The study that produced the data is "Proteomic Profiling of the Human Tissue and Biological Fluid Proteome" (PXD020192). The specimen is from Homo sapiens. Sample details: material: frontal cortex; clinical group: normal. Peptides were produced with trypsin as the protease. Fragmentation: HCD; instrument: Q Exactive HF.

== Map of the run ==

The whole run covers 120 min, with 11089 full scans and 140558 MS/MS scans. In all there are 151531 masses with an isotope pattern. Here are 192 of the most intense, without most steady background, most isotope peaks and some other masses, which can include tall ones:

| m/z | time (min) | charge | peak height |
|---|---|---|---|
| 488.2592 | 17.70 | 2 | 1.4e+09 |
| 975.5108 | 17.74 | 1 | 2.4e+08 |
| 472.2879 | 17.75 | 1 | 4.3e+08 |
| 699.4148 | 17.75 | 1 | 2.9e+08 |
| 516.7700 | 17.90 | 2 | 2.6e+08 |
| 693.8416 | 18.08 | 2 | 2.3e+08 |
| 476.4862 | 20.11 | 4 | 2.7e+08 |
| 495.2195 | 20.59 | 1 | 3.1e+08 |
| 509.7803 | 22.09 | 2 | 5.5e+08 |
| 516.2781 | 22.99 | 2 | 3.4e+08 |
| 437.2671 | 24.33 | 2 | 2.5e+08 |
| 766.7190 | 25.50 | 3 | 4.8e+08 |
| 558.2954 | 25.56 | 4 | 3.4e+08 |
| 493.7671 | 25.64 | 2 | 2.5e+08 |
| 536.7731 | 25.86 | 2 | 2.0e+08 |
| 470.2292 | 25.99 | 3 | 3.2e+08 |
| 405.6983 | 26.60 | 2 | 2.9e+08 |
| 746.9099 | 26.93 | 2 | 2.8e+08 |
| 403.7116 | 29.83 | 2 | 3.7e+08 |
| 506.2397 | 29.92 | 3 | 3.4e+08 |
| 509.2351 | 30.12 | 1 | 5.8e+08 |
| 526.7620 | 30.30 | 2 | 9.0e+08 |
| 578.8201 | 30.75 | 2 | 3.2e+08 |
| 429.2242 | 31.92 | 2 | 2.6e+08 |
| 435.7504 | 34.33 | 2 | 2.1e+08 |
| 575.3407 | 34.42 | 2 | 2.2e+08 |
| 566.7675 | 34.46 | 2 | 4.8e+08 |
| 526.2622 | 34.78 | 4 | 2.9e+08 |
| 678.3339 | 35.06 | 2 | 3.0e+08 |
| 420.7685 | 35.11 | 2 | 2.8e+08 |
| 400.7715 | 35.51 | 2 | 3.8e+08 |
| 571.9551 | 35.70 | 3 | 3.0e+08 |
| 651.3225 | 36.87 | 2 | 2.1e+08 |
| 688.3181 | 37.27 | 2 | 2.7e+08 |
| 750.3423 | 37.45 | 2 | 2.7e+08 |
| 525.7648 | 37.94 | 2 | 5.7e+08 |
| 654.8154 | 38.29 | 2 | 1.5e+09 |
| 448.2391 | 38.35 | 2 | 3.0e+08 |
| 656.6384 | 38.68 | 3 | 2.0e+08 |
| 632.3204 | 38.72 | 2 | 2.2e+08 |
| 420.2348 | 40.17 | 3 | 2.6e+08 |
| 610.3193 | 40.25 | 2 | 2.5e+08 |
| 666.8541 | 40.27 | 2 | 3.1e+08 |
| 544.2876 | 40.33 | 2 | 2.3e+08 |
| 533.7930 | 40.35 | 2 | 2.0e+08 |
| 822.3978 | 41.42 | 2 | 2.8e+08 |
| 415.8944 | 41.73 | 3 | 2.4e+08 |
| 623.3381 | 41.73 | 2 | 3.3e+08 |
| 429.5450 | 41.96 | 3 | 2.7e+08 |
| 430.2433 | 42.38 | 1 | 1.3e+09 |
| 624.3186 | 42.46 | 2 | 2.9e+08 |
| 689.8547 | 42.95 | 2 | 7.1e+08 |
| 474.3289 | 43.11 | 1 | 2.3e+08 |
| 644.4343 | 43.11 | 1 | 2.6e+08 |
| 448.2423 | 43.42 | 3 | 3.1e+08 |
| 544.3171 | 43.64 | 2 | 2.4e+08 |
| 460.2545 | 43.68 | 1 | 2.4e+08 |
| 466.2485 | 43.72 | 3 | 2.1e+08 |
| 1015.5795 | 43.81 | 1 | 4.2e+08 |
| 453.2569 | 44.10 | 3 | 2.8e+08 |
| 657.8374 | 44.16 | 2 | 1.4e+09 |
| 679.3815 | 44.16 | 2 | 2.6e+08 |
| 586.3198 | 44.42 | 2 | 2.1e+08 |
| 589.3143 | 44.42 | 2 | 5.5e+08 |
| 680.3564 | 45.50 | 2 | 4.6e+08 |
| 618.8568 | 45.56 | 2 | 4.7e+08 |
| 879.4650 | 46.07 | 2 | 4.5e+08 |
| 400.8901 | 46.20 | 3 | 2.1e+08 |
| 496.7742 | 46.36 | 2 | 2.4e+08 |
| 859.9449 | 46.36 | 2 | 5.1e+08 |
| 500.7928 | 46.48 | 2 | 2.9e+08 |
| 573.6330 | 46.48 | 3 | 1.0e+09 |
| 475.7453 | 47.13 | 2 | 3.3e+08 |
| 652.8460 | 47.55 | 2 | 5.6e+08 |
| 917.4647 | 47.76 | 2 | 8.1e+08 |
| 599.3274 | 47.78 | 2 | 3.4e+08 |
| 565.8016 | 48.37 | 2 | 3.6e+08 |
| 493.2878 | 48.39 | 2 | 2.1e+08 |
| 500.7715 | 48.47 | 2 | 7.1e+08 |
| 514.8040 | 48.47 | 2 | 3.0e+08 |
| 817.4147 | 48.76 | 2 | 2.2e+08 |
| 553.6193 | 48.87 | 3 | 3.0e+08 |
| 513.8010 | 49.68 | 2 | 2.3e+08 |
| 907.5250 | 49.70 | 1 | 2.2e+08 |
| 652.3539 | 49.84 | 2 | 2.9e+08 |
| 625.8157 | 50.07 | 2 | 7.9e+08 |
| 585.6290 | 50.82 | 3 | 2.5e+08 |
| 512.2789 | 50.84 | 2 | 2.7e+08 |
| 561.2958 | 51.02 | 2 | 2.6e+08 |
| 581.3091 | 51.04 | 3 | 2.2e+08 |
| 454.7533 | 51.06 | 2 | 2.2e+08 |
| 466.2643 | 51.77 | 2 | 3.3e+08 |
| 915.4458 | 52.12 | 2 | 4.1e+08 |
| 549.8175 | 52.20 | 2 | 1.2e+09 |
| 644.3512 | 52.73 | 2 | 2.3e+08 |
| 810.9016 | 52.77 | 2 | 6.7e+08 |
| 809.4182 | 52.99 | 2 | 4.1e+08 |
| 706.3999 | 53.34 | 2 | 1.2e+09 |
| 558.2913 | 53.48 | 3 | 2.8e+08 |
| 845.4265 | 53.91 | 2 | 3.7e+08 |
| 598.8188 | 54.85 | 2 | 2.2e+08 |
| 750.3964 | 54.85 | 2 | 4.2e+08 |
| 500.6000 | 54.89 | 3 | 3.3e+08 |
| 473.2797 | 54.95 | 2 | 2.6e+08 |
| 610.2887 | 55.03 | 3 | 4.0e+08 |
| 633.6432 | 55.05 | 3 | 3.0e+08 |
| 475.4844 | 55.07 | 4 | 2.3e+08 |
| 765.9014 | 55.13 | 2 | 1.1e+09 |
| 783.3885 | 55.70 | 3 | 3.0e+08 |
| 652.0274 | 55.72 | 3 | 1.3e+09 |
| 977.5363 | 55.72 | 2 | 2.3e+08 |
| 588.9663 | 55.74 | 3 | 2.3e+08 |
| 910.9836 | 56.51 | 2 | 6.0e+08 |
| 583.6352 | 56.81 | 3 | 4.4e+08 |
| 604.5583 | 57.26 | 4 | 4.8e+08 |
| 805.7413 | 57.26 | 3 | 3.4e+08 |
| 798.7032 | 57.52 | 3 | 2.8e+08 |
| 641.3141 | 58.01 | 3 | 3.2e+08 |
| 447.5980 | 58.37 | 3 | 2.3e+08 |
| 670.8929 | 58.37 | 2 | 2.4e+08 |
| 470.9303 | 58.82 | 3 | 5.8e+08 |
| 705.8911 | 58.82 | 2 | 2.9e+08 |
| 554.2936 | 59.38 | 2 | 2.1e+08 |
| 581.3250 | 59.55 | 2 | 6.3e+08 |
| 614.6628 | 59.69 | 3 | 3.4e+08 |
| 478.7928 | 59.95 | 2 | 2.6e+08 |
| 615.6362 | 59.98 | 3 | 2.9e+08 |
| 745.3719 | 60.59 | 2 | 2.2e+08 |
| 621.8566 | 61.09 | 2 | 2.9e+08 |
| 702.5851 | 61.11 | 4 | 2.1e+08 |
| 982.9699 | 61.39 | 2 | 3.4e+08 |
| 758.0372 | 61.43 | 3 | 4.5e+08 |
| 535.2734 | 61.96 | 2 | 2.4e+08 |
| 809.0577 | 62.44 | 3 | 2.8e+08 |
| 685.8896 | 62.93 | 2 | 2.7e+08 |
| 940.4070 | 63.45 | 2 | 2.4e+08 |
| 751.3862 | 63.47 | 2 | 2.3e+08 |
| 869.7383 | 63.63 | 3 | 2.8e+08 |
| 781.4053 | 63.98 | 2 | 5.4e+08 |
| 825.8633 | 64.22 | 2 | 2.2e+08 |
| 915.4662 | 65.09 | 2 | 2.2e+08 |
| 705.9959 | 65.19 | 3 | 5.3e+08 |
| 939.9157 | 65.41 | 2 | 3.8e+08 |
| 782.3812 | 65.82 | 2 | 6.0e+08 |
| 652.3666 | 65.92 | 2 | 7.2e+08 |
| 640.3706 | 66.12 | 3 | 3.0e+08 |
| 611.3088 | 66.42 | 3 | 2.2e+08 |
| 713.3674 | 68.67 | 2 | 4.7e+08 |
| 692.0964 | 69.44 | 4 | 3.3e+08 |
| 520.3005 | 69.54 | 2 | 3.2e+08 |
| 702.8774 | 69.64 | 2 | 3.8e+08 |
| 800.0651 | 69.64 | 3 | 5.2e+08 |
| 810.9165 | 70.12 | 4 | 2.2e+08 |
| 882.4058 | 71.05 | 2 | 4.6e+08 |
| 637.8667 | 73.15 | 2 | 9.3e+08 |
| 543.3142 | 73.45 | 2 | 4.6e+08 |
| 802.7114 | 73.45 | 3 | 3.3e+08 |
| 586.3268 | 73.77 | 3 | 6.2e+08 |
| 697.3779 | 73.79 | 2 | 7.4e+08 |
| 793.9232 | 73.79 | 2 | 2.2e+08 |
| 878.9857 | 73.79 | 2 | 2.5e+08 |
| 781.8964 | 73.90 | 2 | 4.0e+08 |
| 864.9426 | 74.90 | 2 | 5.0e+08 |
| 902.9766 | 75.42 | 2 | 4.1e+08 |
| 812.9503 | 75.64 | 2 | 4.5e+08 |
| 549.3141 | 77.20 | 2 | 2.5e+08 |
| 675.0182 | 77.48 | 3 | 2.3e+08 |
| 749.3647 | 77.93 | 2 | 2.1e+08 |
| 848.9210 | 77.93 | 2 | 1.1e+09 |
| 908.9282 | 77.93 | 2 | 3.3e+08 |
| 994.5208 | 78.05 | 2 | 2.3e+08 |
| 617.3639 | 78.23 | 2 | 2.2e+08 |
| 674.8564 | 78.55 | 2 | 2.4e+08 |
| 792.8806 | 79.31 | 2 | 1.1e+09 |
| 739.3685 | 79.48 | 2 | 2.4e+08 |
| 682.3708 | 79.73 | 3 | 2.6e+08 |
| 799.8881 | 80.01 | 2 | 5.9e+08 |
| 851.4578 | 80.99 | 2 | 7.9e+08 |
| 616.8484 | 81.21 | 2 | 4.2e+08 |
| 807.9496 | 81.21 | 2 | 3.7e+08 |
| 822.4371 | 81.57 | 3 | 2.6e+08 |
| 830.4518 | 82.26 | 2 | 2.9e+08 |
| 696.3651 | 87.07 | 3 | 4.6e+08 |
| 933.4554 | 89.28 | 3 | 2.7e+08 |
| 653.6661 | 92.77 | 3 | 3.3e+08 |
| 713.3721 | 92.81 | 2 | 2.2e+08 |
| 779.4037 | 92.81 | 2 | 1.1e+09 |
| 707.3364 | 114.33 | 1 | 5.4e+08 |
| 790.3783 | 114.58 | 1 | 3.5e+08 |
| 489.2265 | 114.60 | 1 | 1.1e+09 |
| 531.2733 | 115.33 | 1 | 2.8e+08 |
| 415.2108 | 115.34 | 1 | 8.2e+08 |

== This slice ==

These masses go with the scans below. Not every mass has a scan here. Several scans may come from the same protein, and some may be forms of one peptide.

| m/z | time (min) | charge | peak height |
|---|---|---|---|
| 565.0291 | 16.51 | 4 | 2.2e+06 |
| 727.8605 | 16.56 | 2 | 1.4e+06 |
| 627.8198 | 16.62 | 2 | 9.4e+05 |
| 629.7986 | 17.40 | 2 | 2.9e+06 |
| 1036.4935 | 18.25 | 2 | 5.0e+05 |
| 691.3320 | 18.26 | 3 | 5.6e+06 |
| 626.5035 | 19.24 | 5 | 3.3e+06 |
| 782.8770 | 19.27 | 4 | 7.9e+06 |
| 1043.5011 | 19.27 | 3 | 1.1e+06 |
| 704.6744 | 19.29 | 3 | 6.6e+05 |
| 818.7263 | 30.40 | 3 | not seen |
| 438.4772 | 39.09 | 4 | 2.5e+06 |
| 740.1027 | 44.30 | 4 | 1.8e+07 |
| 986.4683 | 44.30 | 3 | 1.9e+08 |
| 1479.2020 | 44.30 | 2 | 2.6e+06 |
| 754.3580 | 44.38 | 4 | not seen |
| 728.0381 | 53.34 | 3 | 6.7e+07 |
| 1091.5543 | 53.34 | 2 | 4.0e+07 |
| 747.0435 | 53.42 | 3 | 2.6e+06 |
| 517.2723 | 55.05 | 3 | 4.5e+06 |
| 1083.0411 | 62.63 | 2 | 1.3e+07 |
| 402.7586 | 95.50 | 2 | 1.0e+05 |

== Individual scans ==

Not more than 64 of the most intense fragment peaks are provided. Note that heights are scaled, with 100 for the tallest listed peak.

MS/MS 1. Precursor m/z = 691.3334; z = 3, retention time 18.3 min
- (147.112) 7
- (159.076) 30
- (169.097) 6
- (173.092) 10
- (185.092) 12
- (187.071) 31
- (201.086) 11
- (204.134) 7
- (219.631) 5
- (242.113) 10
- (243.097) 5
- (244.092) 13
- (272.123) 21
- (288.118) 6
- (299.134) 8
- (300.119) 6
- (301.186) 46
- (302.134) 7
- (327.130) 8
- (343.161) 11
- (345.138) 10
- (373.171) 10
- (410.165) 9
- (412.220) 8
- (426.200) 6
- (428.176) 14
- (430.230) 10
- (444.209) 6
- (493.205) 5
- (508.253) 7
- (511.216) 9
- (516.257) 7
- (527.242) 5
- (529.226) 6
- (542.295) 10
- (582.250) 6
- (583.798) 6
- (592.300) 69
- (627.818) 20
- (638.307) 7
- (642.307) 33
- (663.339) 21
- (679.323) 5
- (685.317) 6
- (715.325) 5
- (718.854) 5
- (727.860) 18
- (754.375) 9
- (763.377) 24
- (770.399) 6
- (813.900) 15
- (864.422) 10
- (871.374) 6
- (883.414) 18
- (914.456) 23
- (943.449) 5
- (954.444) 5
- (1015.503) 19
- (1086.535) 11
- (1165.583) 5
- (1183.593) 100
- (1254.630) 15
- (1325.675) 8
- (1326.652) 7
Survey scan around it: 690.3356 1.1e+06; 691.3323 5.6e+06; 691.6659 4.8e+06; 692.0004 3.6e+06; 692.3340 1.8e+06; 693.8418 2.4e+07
Candidate sequences:
  GEGTTTAEAAPATGSKPDEPGK 0.99
Protein: Neuromodulin (GAP43, P17677)
Peak identities:
| m/z | ion |
|---|---|
| 147.112 | y1 |
| 204.134 | y2 |
| 301.186 | y3 |
| 430.230 | y4 |
| 642.307 | y6 |
| 770.399 | y7 |
| 914.456 | y9 |
| 1015.503 | y10 |
| 508.253 | y10++ |
| 1086.535 | y11 |
| 1183.593 | y12 |
| 592.300 | y12++ |
| 1254.630 | y13 |
| 627.818 | y13++ |
| 1325.675 | y14 |
| 663.339 | y14++ |
| 727.860 | y15++ |
| 763.377 | y16++ |
| 813.900 | y17++ |
| 864.422 | y18++ |
| 943.449 | y20++ |
| 187.071 | b2 |
| 244.092 | b3 |
| 345.138 | b4 |
| 412.220 | y4-H2O |
| 527.242 | y5-H2O |
| 1165.583 | y12-H2O |
| 718.854 | y15-H2O++ |
| 754.375 | y16-H2O++ |
| 327.130 | b4-H2O |
| 428.176 | b5-H2O |
| 529.226 | b6-H2O |
| 871.374 | b10-H2O |
| 159.076 | a2 |
| 169.097 | int(AP) |
| 173.092 | int(TA) |
| 201.086 | int(AE) |
| 272.123 | int(AEA) |
| 288.118 | int(EGT) |
| 302.134 | int(TAE) |
| 343.161 | int(AEAA) |
| 373.171 | int(TAEA) |
| 542.295 | int(PATGSK) |

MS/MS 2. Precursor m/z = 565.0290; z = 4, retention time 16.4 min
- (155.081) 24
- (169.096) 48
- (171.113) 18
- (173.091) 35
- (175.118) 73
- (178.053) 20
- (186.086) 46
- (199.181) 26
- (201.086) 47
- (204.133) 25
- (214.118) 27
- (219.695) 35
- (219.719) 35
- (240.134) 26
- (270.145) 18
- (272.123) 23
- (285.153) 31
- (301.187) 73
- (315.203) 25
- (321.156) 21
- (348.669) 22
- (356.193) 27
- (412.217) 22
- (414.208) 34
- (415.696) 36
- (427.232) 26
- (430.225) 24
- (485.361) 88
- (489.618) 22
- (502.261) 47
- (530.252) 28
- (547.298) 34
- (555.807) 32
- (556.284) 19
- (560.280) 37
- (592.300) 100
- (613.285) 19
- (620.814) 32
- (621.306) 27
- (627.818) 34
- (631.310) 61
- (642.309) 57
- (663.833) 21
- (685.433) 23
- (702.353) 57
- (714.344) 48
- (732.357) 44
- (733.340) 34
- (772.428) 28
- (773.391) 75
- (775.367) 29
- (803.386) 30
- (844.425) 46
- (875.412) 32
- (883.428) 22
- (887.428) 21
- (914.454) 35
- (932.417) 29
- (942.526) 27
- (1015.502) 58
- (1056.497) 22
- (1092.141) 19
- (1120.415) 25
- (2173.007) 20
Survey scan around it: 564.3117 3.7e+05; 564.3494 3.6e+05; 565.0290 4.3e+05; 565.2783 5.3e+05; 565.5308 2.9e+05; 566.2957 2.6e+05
Against scan 1, this peptide measures about 185.11 Da heavier. The peaks in common include scan 1's y2, y3, y4, y6, y9, y10, y12++ and y13++. Shifted by that mass: scan 1's b4 to 530.252 (b5 here).
Candidate sequences:
  [Carbamidomethyl]-KGEGTTTAEAAPATGSKPDEPGK 0.70
  another sequence or form 0.30
Protein: Neuromodulin (GAP43, P17677), if the peptide is right
Peak identities:
| m/z | ion |
|---|---|
| 204.133 | y2 |
| 301.187 | y3 |
| 430.225 | y4 |
| 642.309 | y6 |
| 914.454 | y9 |
| 1015.502 | y10 |
| 592.300 | y12++ |
| 627.818 | y13++ |
| 530.252 | b5 |
| 631.310 | b6 |
| 732.357 | b7 |
| 803.386 | b8 |
| 932.417 | b9 |
| 412.217 | y4-H2O |
| 613.285 | b6-H2O |
| 714.344 | b7-H2O |
| 1056.497 | b11-H2O |
| 502.261 | a5 |
| 240.134 | int(AAP) |
| 270.145 | int(PAT) |
| 272.123 | int(AEA) |

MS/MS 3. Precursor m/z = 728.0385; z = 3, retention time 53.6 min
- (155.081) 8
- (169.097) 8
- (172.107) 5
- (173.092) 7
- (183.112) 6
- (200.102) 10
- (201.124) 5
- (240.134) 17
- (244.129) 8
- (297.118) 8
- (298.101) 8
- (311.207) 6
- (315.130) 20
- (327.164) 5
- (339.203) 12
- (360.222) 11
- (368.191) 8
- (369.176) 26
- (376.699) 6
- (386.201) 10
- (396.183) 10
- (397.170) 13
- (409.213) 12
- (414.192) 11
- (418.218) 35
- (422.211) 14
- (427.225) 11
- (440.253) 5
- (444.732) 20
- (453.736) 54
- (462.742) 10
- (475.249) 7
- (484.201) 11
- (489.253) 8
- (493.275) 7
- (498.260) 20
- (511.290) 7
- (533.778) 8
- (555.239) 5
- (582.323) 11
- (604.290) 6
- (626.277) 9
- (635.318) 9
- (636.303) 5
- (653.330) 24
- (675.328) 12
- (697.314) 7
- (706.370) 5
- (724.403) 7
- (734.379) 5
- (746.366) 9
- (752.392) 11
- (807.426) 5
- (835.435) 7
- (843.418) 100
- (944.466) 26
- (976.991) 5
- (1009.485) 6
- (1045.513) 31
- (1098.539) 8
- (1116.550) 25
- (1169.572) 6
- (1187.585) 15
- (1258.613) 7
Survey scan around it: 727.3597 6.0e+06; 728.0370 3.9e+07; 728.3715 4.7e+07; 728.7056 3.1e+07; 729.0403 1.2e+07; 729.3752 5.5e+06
Candidate sequences:
  QADVPAAVTAAAATTPAAEDAAAK 0.99
Protein: Neuromodulin (GAP43, P17677)
Peak identities:
| m/z | ion |
|---|---|
| 360.222 | y4 |
| 475.249 | y5 |
| 604.290 | y6 |
| 675.328 | y7 |
| 746.366 | y8 |
| 843.418 | y9 |
| 422.211 | y9++ |
| 944.466 | y10 |
| 1045.513 | y11 |
| 1116.550 | y12 |
| 1187.585 | y13 |
| 1258.613 | y14 |
| 200.102 | b2 |
| 315.130 | b3 |
| 752.392 | b8 |
| 201.124 | y2-NH3 |
| 1098.539 | y12-H2O |
| 1169.572 | y13-H2O |
| 297.118 | b3-H2O |
| 298.101 | b3-NH3 |
| 396.183 | b4-H2O |
| 397.170 | b4-NH3 |
| 635.318 | b7-H2O |
| 734.379 | b8-H2O |
| 835.435 | b9-H2O |
| 172.107 | a2 |
| 155.081 | int(TA-H2O) |
| 169.097 | int(PA) |
| 173.092 | int(TA) |
| 240.134 | int(PAA) |
| 244.129 | int(TAA) |
| 339.203 | int(VPAA) |
| 369.176 | int(PAAE) |
| 484.201 | int(PAAED) |
| 555.239 | int(PAAEDA) |

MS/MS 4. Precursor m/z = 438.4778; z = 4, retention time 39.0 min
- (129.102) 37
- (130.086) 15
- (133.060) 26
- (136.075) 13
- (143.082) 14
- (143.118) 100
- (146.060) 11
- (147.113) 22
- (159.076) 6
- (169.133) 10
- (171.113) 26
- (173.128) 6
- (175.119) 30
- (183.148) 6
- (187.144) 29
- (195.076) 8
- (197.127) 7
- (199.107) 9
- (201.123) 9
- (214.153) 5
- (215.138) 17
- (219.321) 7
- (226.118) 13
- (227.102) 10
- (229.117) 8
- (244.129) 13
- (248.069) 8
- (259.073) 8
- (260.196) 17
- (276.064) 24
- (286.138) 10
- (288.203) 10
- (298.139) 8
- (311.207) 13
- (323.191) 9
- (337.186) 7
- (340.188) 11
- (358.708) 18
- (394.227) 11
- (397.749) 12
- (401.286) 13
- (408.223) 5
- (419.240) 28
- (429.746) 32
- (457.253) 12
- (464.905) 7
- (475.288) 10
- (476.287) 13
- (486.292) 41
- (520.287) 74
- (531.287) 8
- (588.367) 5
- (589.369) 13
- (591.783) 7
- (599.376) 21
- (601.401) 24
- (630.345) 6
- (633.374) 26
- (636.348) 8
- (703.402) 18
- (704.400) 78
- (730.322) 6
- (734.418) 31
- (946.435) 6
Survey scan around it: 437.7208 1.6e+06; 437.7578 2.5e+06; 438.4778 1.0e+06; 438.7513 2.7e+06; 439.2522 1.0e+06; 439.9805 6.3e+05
Candidate sequences:
  SGLTPLHVAAHYDNQK 0.90
Protein: Ankyrin-3 (ANK3, Q12955)
Peak identities:
| m/z | ion |
|---|---|
| 147.113 | y1 |
| 946.435 | y8 |
| 591.783 | y10++ |
| 464.905 | y12+++ |
| 129.102 | y1-H2O |
| 130.086 | y1-NH3 |
| 394.227 | b8-H2O++ |
| 429.746 | b9-H2O++ |
| 136.075 | imm(Y) |

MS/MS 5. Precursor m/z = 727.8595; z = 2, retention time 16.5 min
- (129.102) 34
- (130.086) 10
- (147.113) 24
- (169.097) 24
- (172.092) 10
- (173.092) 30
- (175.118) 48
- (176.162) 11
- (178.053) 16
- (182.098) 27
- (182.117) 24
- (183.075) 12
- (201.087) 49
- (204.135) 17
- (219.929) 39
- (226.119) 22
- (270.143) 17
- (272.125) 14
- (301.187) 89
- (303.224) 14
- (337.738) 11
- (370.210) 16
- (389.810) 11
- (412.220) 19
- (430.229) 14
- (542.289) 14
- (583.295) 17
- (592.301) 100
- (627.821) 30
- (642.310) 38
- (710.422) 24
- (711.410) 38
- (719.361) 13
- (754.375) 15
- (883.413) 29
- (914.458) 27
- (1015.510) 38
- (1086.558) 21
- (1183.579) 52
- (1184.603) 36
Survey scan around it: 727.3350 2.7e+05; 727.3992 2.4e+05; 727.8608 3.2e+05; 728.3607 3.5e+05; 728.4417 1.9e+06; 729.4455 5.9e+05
Relative to scan 1, this peptide measures about 617.27 Da lighter. Shared peaks include that scan's y3, y4, y6, y9, y10, y11, y12++ and y13++.
Candidate sequences:
  EAAPATGSKPDEPGK 0.99
Protein: Neuromodulin (GAP43, P17677)
Peak identities:
| m/z | ion |
|---|---|
| 147.113 | y1 |
| 204.135 | y2 |
| 301.187 | y3 |
| 430.229 | y4 |
| 642.310 | y6 |
| 914.458 | y9 |
| 1015.510 | y10 |
| 1086.558 | y11 |
| 592.301 | y12++ |
| 627.821 | y13++ |
| 201.087 | b2 |
| 272.125 | b3 |
| 129.102 | y1-H2O |
| 130.086 | y1-NH3 |
| 412.220 | y4-H2O |
| 583.295 | y12-H2O++ |
| 183.075 | b2-H2O |
| 173.092 | a2 |
| 169.097 | int(AP) |
| 270.143 | int(PAT) |
| 370.210 | int(GSKP) |
| 542.289 | int(PATGSK) |

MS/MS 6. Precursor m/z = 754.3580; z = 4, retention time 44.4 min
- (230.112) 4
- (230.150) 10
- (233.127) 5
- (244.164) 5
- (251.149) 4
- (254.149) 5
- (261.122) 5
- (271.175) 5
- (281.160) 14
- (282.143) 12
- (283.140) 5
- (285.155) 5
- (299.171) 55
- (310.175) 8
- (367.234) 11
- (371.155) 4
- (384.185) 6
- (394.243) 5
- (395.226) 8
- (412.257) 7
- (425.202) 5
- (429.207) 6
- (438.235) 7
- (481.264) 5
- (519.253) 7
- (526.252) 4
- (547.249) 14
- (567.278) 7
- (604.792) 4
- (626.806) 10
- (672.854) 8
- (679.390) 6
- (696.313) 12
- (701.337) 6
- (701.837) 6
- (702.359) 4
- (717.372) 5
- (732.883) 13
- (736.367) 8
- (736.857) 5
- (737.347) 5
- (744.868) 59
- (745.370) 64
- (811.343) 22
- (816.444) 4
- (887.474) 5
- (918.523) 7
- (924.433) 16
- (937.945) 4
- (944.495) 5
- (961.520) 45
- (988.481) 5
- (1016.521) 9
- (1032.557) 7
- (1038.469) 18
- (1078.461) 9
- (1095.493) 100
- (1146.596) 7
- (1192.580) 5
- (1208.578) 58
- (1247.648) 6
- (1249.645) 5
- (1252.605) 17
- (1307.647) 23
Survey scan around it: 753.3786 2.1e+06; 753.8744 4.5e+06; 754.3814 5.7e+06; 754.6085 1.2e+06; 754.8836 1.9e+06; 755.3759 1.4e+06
Candidate sequences:
  [Carbamidomethyl]-ATAQPPTETGESSQAEENIEAVDETKPK 0.35
  another sequence or form 0.65
Protein: Neuromodulin (GAP43, P17677), if the peptide is right
Peak identities:
| m/z | ion |
|---|---|
| 244.164 | y2 |
| 717.372 | y6 |
| 816.444 | y7 |
| 887.474 | y8 |
| 1016.521 | y9 |
| 937.945 | y17++ |
| 230.112 | b2 |
| 429.207 | b4 |
| 526.252 | b5 |
| 283.140 | b3-H2O |

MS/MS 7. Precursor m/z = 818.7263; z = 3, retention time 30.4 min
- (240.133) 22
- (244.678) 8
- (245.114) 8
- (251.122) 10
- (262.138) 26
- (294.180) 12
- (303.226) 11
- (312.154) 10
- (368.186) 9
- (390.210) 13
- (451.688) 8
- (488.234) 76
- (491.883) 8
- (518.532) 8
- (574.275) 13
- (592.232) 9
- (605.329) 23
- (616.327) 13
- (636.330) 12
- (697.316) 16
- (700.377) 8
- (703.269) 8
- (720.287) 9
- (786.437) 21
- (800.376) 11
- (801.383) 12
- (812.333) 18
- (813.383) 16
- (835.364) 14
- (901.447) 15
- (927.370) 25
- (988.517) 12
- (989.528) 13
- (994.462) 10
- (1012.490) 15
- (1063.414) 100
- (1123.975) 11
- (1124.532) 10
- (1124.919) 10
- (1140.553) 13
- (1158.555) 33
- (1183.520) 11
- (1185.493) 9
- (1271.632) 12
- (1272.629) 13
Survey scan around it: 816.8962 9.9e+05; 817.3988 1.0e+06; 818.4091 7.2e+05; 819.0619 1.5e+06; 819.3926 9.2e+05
Candidate sequences:
  [Gln->pyro-Glu]-QVEKNDDDQKIEQDGIKPEDK 0.99
Protein: Neuromodulin (GAP43, P17677)
Peak identities:
| m/z | ion |
|---|---|
| 262.138 | y2 |
| 488.234 | y4 |
| 616.327 | y5 |
| 786.437 | y7 |
| 901.447 | y8 |
| 1158.555 | y10 |
| 1271.632 | y11 |
| 636.330 | y11++ |
| 700.377 | y12++ |
| 697.316 | b6 |
| 812.333 | b7 |
| 927.370 | b8 |
| 1183.520 | b10 |
| 245.114 | y2-NH3 |
| 1012.490 | y9-NH3 |
| 1140.553 | y10-H2O |
| 312.154 | a3 |
| 1272.629 | y11 M+1 |

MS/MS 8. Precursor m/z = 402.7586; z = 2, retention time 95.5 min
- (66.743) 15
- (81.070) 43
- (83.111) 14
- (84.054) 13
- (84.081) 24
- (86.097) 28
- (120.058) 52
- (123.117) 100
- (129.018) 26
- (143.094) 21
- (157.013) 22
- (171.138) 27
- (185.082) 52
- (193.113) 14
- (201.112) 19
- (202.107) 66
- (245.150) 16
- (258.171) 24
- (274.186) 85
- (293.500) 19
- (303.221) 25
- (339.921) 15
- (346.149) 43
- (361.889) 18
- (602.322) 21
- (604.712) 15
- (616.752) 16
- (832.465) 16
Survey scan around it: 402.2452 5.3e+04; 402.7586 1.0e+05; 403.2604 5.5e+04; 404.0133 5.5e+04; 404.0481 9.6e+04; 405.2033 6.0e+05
Candidate sequences:
  ALKAFVR 0.60
  another sequence or form 0.40
Protein: Torsin-2A (TOR2A, Q5JU69), if the peptide is right
Peak identities:
| m/z | ion |
|---|---|
| 274.186 | y2 |
| 84.081 | imm(K-NH3) |
| 86.097 | imm(L/I) |

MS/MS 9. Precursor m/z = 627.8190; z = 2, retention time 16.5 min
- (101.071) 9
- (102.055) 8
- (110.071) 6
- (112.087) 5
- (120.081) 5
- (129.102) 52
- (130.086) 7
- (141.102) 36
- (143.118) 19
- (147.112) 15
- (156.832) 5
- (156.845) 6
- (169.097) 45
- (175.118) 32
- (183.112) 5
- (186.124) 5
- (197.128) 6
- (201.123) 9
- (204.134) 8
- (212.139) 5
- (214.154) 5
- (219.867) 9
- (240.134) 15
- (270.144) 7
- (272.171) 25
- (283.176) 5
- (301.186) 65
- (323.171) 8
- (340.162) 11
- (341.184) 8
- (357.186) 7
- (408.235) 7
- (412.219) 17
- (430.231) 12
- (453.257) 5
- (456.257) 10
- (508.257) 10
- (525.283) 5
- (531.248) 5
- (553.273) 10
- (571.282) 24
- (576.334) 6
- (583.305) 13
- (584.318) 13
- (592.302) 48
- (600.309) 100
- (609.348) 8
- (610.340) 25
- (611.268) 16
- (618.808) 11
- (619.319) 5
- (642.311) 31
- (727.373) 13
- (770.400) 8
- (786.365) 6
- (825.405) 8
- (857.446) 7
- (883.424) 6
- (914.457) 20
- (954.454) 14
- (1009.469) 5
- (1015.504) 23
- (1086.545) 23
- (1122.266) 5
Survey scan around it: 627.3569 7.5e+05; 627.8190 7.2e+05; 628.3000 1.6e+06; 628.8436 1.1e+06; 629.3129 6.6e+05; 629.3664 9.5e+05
Compared with scan 5, this peptide measures about 200.08 Da lighter. Recurring here: scan 5's y2, y3, y4, y6, y9, y10, y11 and y12++.
Candidate sequences:
  APATGSKPDEPGK 0.99
Protein: Neuromodulin (GAP43, P17677)
Peak identities:
| m/z | ion |
|---|---|
| 147.112 | y1 |
| 204.134 | y2 |
| 301.186 | y3 |
| 430.231 | y4 |
| 642.311 | y6 |
| 770.400 | y7 |
| 857.446 | y8 |
| 914.457 | y9 |
| 1015.504 | y10 |
| 508.257 | y10++ |
| 1086.545 | y11 |
| 592.302 | y12++ |
| 169.097 | b2 |
| 240.134 | b3 |
| 341.184 | b4 |
| 825.405 | b9 |
| 954.454 | b10 |
| 129.102 | y1-H2O |
| 130.086 | y1-NH3 |
| 186.124 | y2-H2O |
| 283.176 | y3-H2O |
| 412.219 | y4-H2O |
| 583.305 | y12-H2O++ |
| 323.171 | b4-H2O |
| 141.102 | a2 |
| 212.139 | a3 |
| 618.808 | parent-H2O++ |
| 270.144 | int(PAT) |
| 102.055 | imm(E) |

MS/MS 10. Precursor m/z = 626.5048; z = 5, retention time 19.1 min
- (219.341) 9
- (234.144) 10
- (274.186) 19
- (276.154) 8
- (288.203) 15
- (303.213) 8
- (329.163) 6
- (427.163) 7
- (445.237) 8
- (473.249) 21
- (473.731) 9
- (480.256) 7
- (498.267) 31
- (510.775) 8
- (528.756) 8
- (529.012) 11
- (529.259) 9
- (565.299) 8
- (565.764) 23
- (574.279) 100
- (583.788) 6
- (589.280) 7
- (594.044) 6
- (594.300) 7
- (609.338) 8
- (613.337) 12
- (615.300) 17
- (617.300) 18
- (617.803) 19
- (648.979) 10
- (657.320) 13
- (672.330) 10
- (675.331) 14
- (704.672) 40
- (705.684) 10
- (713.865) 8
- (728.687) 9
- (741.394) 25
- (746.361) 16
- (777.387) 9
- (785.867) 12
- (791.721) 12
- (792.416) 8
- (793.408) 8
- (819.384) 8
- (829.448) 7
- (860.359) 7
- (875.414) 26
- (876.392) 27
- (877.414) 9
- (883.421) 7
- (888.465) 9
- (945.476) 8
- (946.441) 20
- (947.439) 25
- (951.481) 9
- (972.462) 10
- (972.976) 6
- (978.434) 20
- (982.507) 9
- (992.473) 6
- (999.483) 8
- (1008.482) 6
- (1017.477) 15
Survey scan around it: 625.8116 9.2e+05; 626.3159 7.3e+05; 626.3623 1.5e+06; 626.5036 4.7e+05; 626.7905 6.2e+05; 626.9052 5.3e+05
Candidate sequences:
  KGEGTTTAEAAPATGSKPDEPGKAGETPSEEK 0.90
Protein: Neuromodulin (GAP43, P17677)
Peak identities:
| m/z | ion |
|---|---|
| 276.154 | y2 |
| 589.280 | y5 |
| 819.384 | y7 |
| 876.392 | y8 |
| 947.439 | y9 |
| 615.300 | y12++ |
| 785.867 | y15++ |
| 972.462 | y19++ |
| 704.672 | y21+++ |
| 574.279 | b6 |
| 675.331 | b7 |
| 746.361 | b8 |
| 875.414 | b9 |
| 946.441 | b10 |
| 473.731 | b10++ |
| 1017.477 | b11 |
| 672.330 | b15++ |
| 529.259 | y10-H2O++ |
| 657.320 | b7-H2O |
| 329.163 | b7-H2O++ |
| 999.483 | b11-H2O |
| 877.414 | b19-NH3++ |

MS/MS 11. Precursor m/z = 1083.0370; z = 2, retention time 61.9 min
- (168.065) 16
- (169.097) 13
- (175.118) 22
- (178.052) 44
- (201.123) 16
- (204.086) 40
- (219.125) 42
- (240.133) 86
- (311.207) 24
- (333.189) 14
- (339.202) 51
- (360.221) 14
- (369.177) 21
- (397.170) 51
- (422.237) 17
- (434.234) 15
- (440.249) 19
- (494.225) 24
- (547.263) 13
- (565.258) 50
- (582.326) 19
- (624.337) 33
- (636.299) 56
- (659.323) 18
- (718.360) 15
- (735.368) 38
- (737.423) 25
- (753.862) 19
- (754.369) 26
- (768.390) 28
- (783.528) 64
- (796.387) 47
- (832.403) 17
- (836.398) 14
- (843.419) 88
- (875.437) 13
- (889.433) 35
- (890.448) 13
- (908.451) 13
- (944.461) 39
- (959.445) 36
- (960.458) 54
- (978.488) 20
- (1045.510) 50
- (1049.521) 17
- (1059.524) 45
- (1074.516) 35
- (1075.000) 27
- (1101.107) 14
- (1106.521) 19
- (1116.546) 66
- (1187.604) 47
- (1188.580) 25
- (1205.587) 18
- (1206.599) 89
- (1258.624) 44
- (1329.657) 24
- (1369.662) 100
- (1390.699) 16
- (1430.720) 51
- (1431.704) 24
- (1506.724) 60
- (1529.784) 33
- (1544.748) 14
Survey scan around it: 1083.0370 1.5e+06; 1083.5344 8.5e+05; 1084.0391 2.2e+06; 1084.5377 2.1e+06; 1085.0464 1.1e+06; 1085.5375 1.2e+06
Compared with scan 3, the neutral mass is about 17.03 Da lighter. Recurring here: that scan's y4, y9, y10, y11, y12, y13 and y14. Moved by the same mass: that scan's b8 to 735.368.
Candidate sequences:
  Q[Ammonia-loss]ADVPAAVTAAAATTPAAEDAAAK 0.65
  another sequence or form 0.35
Protein: Neuromodulin (GAP43, P17677), if the peptide is right
Peak identities:
| m/z | ion |
|---|---|
| 360.221 | y4 |
| 843.419 | y9 |
| 944.461 | y10 |
| 1045.510 | y11 |
| 1116.546 | y12 |
| 1187.604 | y13 |
| 1258.624 | y14 |
| 1329.657 | y15 |
| 1430.720 | y16 |
| 1529.784 | y17 |
| 397.170 | b4 |
| 494.225 | b5 |
| 565.258 | b6 |
| 636.299 | b7 |
| 735.368 | b8 |
| 836.398 | b9 |
| 978.488 | b11 |
| 1049.521 | b12 |
| 201.123 | y2-NH3 |
| 889.433 | b10-H2O |
| 1544.748 | b18-NH3 |
| 369.177 | a4 |
| 1074.516 | parent-NH3++ |
| 240.133 | int(PAA) |
| 339.202 | int(VPAA) |
| 440.249 | int(PAAVT) |

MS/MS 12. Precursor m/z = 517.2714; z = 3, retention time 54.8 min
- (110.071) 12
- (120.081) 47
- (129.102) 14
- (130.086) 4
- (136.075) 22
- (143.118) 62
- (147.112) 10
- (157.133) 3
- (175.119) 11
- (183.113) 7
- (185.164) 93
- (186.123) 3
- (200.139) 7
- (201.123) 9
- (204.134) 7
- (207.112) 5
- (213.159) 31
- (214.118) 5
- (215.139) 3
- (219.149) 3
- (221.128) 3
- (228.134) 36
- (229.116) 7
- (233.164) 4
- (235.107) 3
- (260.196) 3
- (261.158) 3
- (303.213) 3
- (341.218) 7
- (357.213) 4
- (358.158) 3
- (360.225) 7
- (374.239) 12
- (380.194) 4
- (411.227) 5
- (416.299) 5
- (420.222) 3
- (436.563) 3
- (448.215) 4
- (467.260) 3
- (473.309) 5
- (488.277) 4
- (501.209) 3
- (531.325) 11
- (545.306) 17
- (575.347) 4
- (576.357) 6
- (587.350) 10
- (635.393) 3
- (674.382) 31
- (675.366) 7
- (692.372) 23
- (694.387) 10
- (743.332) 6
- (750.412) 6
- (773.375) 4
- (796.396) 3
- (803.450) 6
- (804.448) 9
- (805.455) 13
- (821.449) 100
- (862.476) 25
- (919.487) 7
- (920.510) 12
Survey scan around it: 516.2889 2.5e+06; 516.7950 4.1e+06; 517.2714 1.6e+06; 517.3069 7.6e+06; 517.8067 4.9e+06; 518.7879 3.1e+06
Candidate sequences:
  GIDC[Carbamidomethyl]LAVAYGVAVNK 0.98
Protein: Mitogen-activated protein kinase kinase kinase 11 (MAP3K11, Q16584)
Peak identities:
| m/z | ion |
|---|---|
| 147.112 | y1 |
| 261.158 | y2 |
| 360.225 | y3 |
| 587.350 | y6 |
| 750.412 | y7 |
| 821.449 | y8 |
| 411.227 | y8++ |
| 920.510 | y9 |
| 129.102 | y1-H2O |
| 130.086 | y1-NH3 |
| 143.118 | a2 |
| 228.134 | int(GVA) |
| 136.075 | imm(Y) |

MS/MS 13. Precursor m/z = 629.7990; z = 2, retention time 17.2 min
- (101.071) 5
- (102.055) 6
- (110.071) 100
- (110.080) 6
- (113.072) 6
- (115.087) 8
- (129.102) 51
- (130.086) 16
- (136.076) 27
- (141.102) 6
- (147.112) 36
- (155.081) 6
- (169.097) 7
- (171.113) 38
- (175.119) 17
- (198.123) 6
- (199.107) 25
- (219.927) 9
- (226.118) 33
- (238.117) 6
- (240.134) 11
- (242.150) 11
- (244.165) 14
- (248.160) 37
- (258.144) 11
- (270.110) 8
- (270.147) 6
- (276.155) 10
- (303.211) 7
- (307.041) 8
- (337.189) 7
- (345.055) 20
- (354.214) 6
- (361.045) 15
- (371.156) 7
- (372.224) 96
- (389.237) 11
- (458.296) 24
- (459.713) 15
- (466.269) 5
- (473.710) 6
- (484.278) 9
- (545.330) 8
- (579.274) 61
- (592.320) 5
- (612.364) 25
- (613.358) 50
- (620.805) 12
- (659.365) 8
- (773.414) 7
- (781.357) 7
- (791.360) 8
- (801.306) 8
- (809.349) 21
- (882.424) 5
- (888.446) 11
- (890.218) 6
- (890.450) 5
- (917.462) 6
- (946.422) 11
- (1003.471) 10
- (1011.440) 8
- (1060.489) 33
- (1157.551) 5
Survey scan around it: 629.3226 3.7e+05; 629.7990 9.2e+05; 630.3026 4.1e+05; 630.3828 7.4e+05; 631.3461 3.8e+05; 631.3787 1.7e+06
Candidate sequences:
  TPGDDNNSPITK 0.99
Protein: Neuronal cell adhesion molecule (NRCAM, Q92823)
Peak identities:
| m/z | ion |
|---|---|
| 147.112 | y1 |
| 248.160 | y2 |
| 458.296 | y4 |
| 545.330 | y5 |
| 659.365 | y6 |
| 773.414 | y7 |
| 888.446 | y8 |
| 1003.471 | y9 |
| 1060.489 | y10 |
| 1157.551 | y11 |
| 579.274 | y11++ |
| 199.107 | b2 |
| 371.156 | b4 |
| 801.306 | b8 |
| 1011.440 | b10 |
| 129.102 | y1-H2O |
| 130.086 | y1-NH3 |
| 238.117 | b3-H2O |
| 171.113 | a2 |
| 270.110 | int(PGD) |

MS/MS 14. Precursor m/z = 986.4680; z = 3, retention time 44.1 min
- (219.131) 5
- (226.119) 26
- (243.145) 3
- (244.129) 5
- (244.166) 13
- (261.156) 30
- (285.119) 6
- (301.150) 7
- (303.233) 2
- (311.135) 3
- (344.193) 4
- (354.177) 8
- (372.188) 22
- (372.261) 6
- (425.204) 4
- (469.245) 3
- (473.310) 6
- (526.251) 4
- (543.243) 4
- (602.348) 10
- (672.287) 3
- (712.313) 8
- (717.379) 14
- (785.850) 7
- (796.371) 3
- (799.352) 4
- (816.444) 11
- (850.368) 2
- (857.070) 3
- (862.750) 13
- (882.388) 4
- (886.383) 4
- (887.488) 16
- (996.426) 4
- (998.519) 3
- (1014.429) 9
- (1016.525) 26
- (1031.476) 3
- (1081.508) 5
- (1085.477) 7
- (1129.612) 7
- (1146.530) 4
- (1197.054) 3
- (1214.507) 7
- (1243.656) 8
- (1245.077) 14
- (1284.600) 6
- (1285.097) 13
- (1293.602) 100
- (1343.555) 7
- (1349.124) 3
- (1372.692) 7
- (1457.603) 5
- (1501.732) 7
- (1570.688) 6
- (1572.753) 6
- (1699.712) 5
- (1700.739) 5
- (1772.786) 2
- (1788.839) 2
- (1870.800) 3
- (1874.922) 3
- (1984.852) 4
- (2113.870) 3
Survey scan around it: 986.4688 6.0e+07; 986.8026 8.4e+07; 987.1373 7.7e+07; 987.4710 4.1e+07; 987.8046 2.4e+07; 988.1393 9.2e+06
Candidate sequences:
  ATAQPPTETGESSQAEENIEAVDETKPK 0.99
Protein: Neuromodulin (GAP43, P17677)
Peak identities:
| m/z | ion |
|---|---|
| 244.166 | y2 |
| 372.261 | y3 |
| 473.310 | y4 |
| 602.348 | y5 |
| 717.379 | y6 |
| 816.444 | y7 |
| 887.488 | y8 |
| 1016.525 | y9 |
| 1129.612 | y10 |
| 1243.656 | y11 |
| 1372.692 | y12 |
| 1501.732 | y13 |
| 1572.753 | y14 |
| 1874.922 | y17 |
| 1081.508 | y20++ |
| 1245.077 | y23++ |
| 1293.602 | y24++ |
| 244.129 | b3 |
| 372.188 | b4 |
| 469.245 | b5 |
| 796.371 | b8 |
| 998.519 | y9-H2O |
| 1284.600 | y24-H2O++ |
| 1285.097 | y24-NH3++ |
| 226.119 | b3-H2O |
| 354.177 | b4-H2O |
| 344.193 | a4 |
| 301.150 | int(TAQ) |
| 425.204 | int(PPTE) |
| 526.251 | int(PPTET) |

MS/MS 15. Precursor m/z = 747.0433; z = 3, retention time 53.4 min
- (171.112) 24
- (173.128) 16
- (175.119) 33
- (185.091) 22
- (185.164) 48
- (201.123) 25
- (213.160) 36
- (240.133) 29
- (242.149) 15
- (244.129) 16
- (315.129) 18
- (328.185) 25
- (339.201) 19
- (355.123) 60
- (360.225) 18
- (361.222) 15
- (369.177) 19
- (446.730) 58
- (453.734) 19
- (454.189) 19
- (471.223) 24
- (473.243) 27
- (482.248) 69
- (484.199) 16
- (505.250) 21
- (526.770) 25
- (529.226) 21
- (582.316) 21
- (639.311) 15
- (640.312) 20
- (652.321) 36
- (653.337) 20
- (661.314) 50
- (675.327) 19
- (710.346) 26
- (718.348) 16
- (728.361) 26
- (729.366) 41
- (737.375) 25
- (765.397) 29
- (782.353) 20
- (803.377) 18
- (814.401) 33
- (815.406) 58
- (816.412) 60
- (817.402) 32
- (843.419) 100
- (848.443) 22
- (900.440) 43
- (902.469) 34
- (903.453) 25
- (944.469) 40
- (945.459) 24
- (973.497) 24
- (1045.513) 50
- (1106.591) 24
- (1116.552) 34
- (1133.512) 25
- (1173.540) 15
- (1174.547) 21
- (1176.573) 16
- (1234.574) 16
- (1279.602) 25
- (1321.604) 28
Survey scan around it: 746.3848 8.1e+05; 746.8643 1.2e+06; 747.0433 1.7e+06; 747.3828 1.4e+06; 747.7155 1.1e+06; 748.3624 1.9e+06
Candidate sequences:
  [Carbamidomethyl]-QADVPAAVTAAAATTPAAEDAAAK 0.30
  another sequence or form 0.70
Protein: Neuromodulin (GAP43, P17677), if the peptide is right
Peak identities:
| m/z | ion |
|---|---|
| 360.225 | y4 |
| 675.327 | y7 |
| 843.419 | y9 |
| 944.469 | y10 |
| 1045.513 | y11 |
| 1116.552 | y12 |
| 765.397 | y17++ |
| 471.223 | b4 |
| 639.311 | b6 |
| 710.346 | b7 |
| 201.123 | y2-NH3 |
| 728.361 | y8-H2O |
| 355.123 | b3-NH3 |
| 454.189 | b4-NH3 |
| 240.133 | int(PAA) |
| 242.149 | int(AAV) |
| 244.129 | int(TAA) |
| 339.201 | int(VPAA) |
| 369.177 | int(PAAE) |

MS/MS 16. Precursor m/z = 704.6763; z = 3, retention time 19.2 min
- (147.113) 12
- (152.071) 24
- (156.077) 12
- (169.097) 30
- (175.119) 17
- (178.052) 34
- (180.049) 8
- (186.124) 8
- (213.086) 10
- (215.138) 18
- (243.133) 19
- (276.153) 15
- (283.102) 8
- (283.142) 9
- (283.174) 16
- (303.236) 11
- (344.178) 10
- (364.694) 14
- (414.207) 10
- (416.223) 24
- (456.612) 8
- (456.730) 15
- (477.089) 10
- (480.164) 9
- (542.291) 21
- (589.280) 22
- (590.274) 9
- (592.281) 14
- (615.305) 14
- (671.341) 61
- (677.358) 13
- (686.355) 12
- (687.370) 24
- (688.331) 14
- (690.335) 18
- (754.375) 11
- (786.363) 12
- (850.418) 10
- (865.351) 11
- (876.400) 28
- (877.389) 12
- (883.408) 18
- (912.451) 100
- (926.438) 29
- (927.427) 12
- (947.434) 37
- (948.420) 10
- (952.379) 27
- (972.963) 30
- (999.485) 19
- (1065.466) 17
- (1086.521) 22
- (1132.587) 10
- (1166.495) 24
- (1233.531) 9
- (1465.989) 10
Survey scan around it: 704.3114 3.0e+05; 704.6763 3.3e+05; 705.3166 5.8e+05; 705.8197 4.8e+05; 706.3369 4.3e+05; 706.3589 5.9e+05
Against scan 10, this peptide measures about 1016.48 Da lighter. The peaks in common include that scan's y2, y5, y8, y9 and y12++.
Candidate sequences:
  PATGSKPDEPGKAGETPSEEK 0.99
Protein: Neuromodulin (GAP43, P17677)
Peak identities:
| m/z | ion |
|---|---|
| 147.113 | y1 |
| 276.153 | y2 |
| 589.280 | y5 |
| 690.335 | y6 |
| 876.400 | y8 |
| 947.434 | y9 |
| 615.305 | y12++ |
| 169.097 | b2 |
| 414.207 | b5 |
| 542.291 | b6 |
| 754.375 | b8 |
| 883.408 | b9 |
| 999.485 | y20-NH3++ |
| 283.174 | int(PGK) |

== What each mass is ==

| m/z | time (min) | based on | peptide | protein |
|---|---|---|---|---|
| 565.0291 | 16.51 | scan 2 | [Carbamidomethyl]-KGEGTTTAEAAPATGSKPDEPGK (uncertain) | GAP43, if the peptide is right |
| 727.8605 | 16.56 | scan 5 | EAAPATGSKPDEPGK | GAP43 |
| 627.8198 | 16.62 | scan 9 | APATGSKPDEPGK | GAP43 |
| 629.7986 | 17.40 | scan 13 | TPGDDNNSPITK | NRCAM |
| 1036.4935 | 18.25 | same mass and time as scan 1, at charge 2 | GEGTTTAEAAPATGSKPDEPGK | GAP43 |
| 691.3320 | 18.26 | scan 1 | GEGTTTAEAAPATGSKPDEPGK | GAP43 |
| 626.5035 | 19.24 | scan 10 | KGEGTTTAEAAPATGSKPDEPGKAGETPSEEK | GAP43 |
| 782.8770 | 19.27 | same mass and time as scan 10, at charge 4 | KGEGTTTAEAAPATGSKPDEPGKAGETPSEEK | GAP43 |
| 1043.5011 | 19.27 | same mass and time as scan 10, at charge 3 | KGEGTTTAEAAPATGSKPDEPGKAGETPSEEK | GAP43 |
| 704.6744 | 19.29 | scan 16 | PATGSKPDEPGKAGETPSEEK | GAP43 |
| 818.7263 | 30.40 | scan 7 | [Gln->pyro-Glu]-QVEKNDDDQKIEQDGIKPEDK | GAP43 |
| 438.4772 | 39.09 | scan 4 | SGLTPLHVAAHYDNQK | ANK3 |
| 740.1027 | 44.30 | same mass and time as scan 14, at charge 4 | ATAQPPTETGESSQAEENIEAVDETKPK | GAP43 |
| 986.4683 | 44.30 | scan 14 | ATAQPPTETGESSQAEENIEAVDETKPK | GAP43 |
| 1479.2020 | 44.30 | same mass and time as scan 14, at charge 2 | ATAQPPTETGESSQAEENIEAVDETKPK | GAP43 |
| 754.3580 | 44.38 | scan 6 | [Carbamidomethyl]-ATAQPPTETGESSQAEENIEAVDETKPK (only a guess) | GAP43, if the peptide is right |
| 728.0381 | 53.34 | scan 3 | QADVPAAVTAAAATTPAAEDAAAK | GAP43 |
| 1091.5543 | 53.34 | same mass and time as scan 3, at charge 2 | QADVPAAVTAAAATTPAAEDAAAK | GAP43 |
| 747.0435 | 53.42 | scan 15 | [Carbamidomethyl]-QADVPAAVTAAAATTPAAEDAAAK (only a guess) | GAP43, if the peptide is right |
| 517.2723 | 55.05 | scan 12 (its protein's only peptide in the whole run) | GIDC[Carbamidomethyl]LAVAYGVAVNK | MAP3K11 (rests on one peptide) |
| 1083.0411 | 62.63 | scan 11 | Q[Ammonia-loss]ADVPAAVTAAAATTPAAEDAAAK (uncertain) | GAP43, if the peptide is right |
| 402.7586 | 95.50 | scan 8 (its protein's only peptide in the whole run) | ALKAFVR (uncertain) | TOR2A, if the peptide is right (rests on one peptide) |

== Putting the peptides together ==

- Scans 1, 3, 5, 7, 9, 10, 14 and 16: 8 peptides of Neuromodulin (GAP43, P17677). These scans cover residues 10-30, 81-112 and 167-218 of its 238 residues. Scans 2, 6, 11 and 15 may belong here too.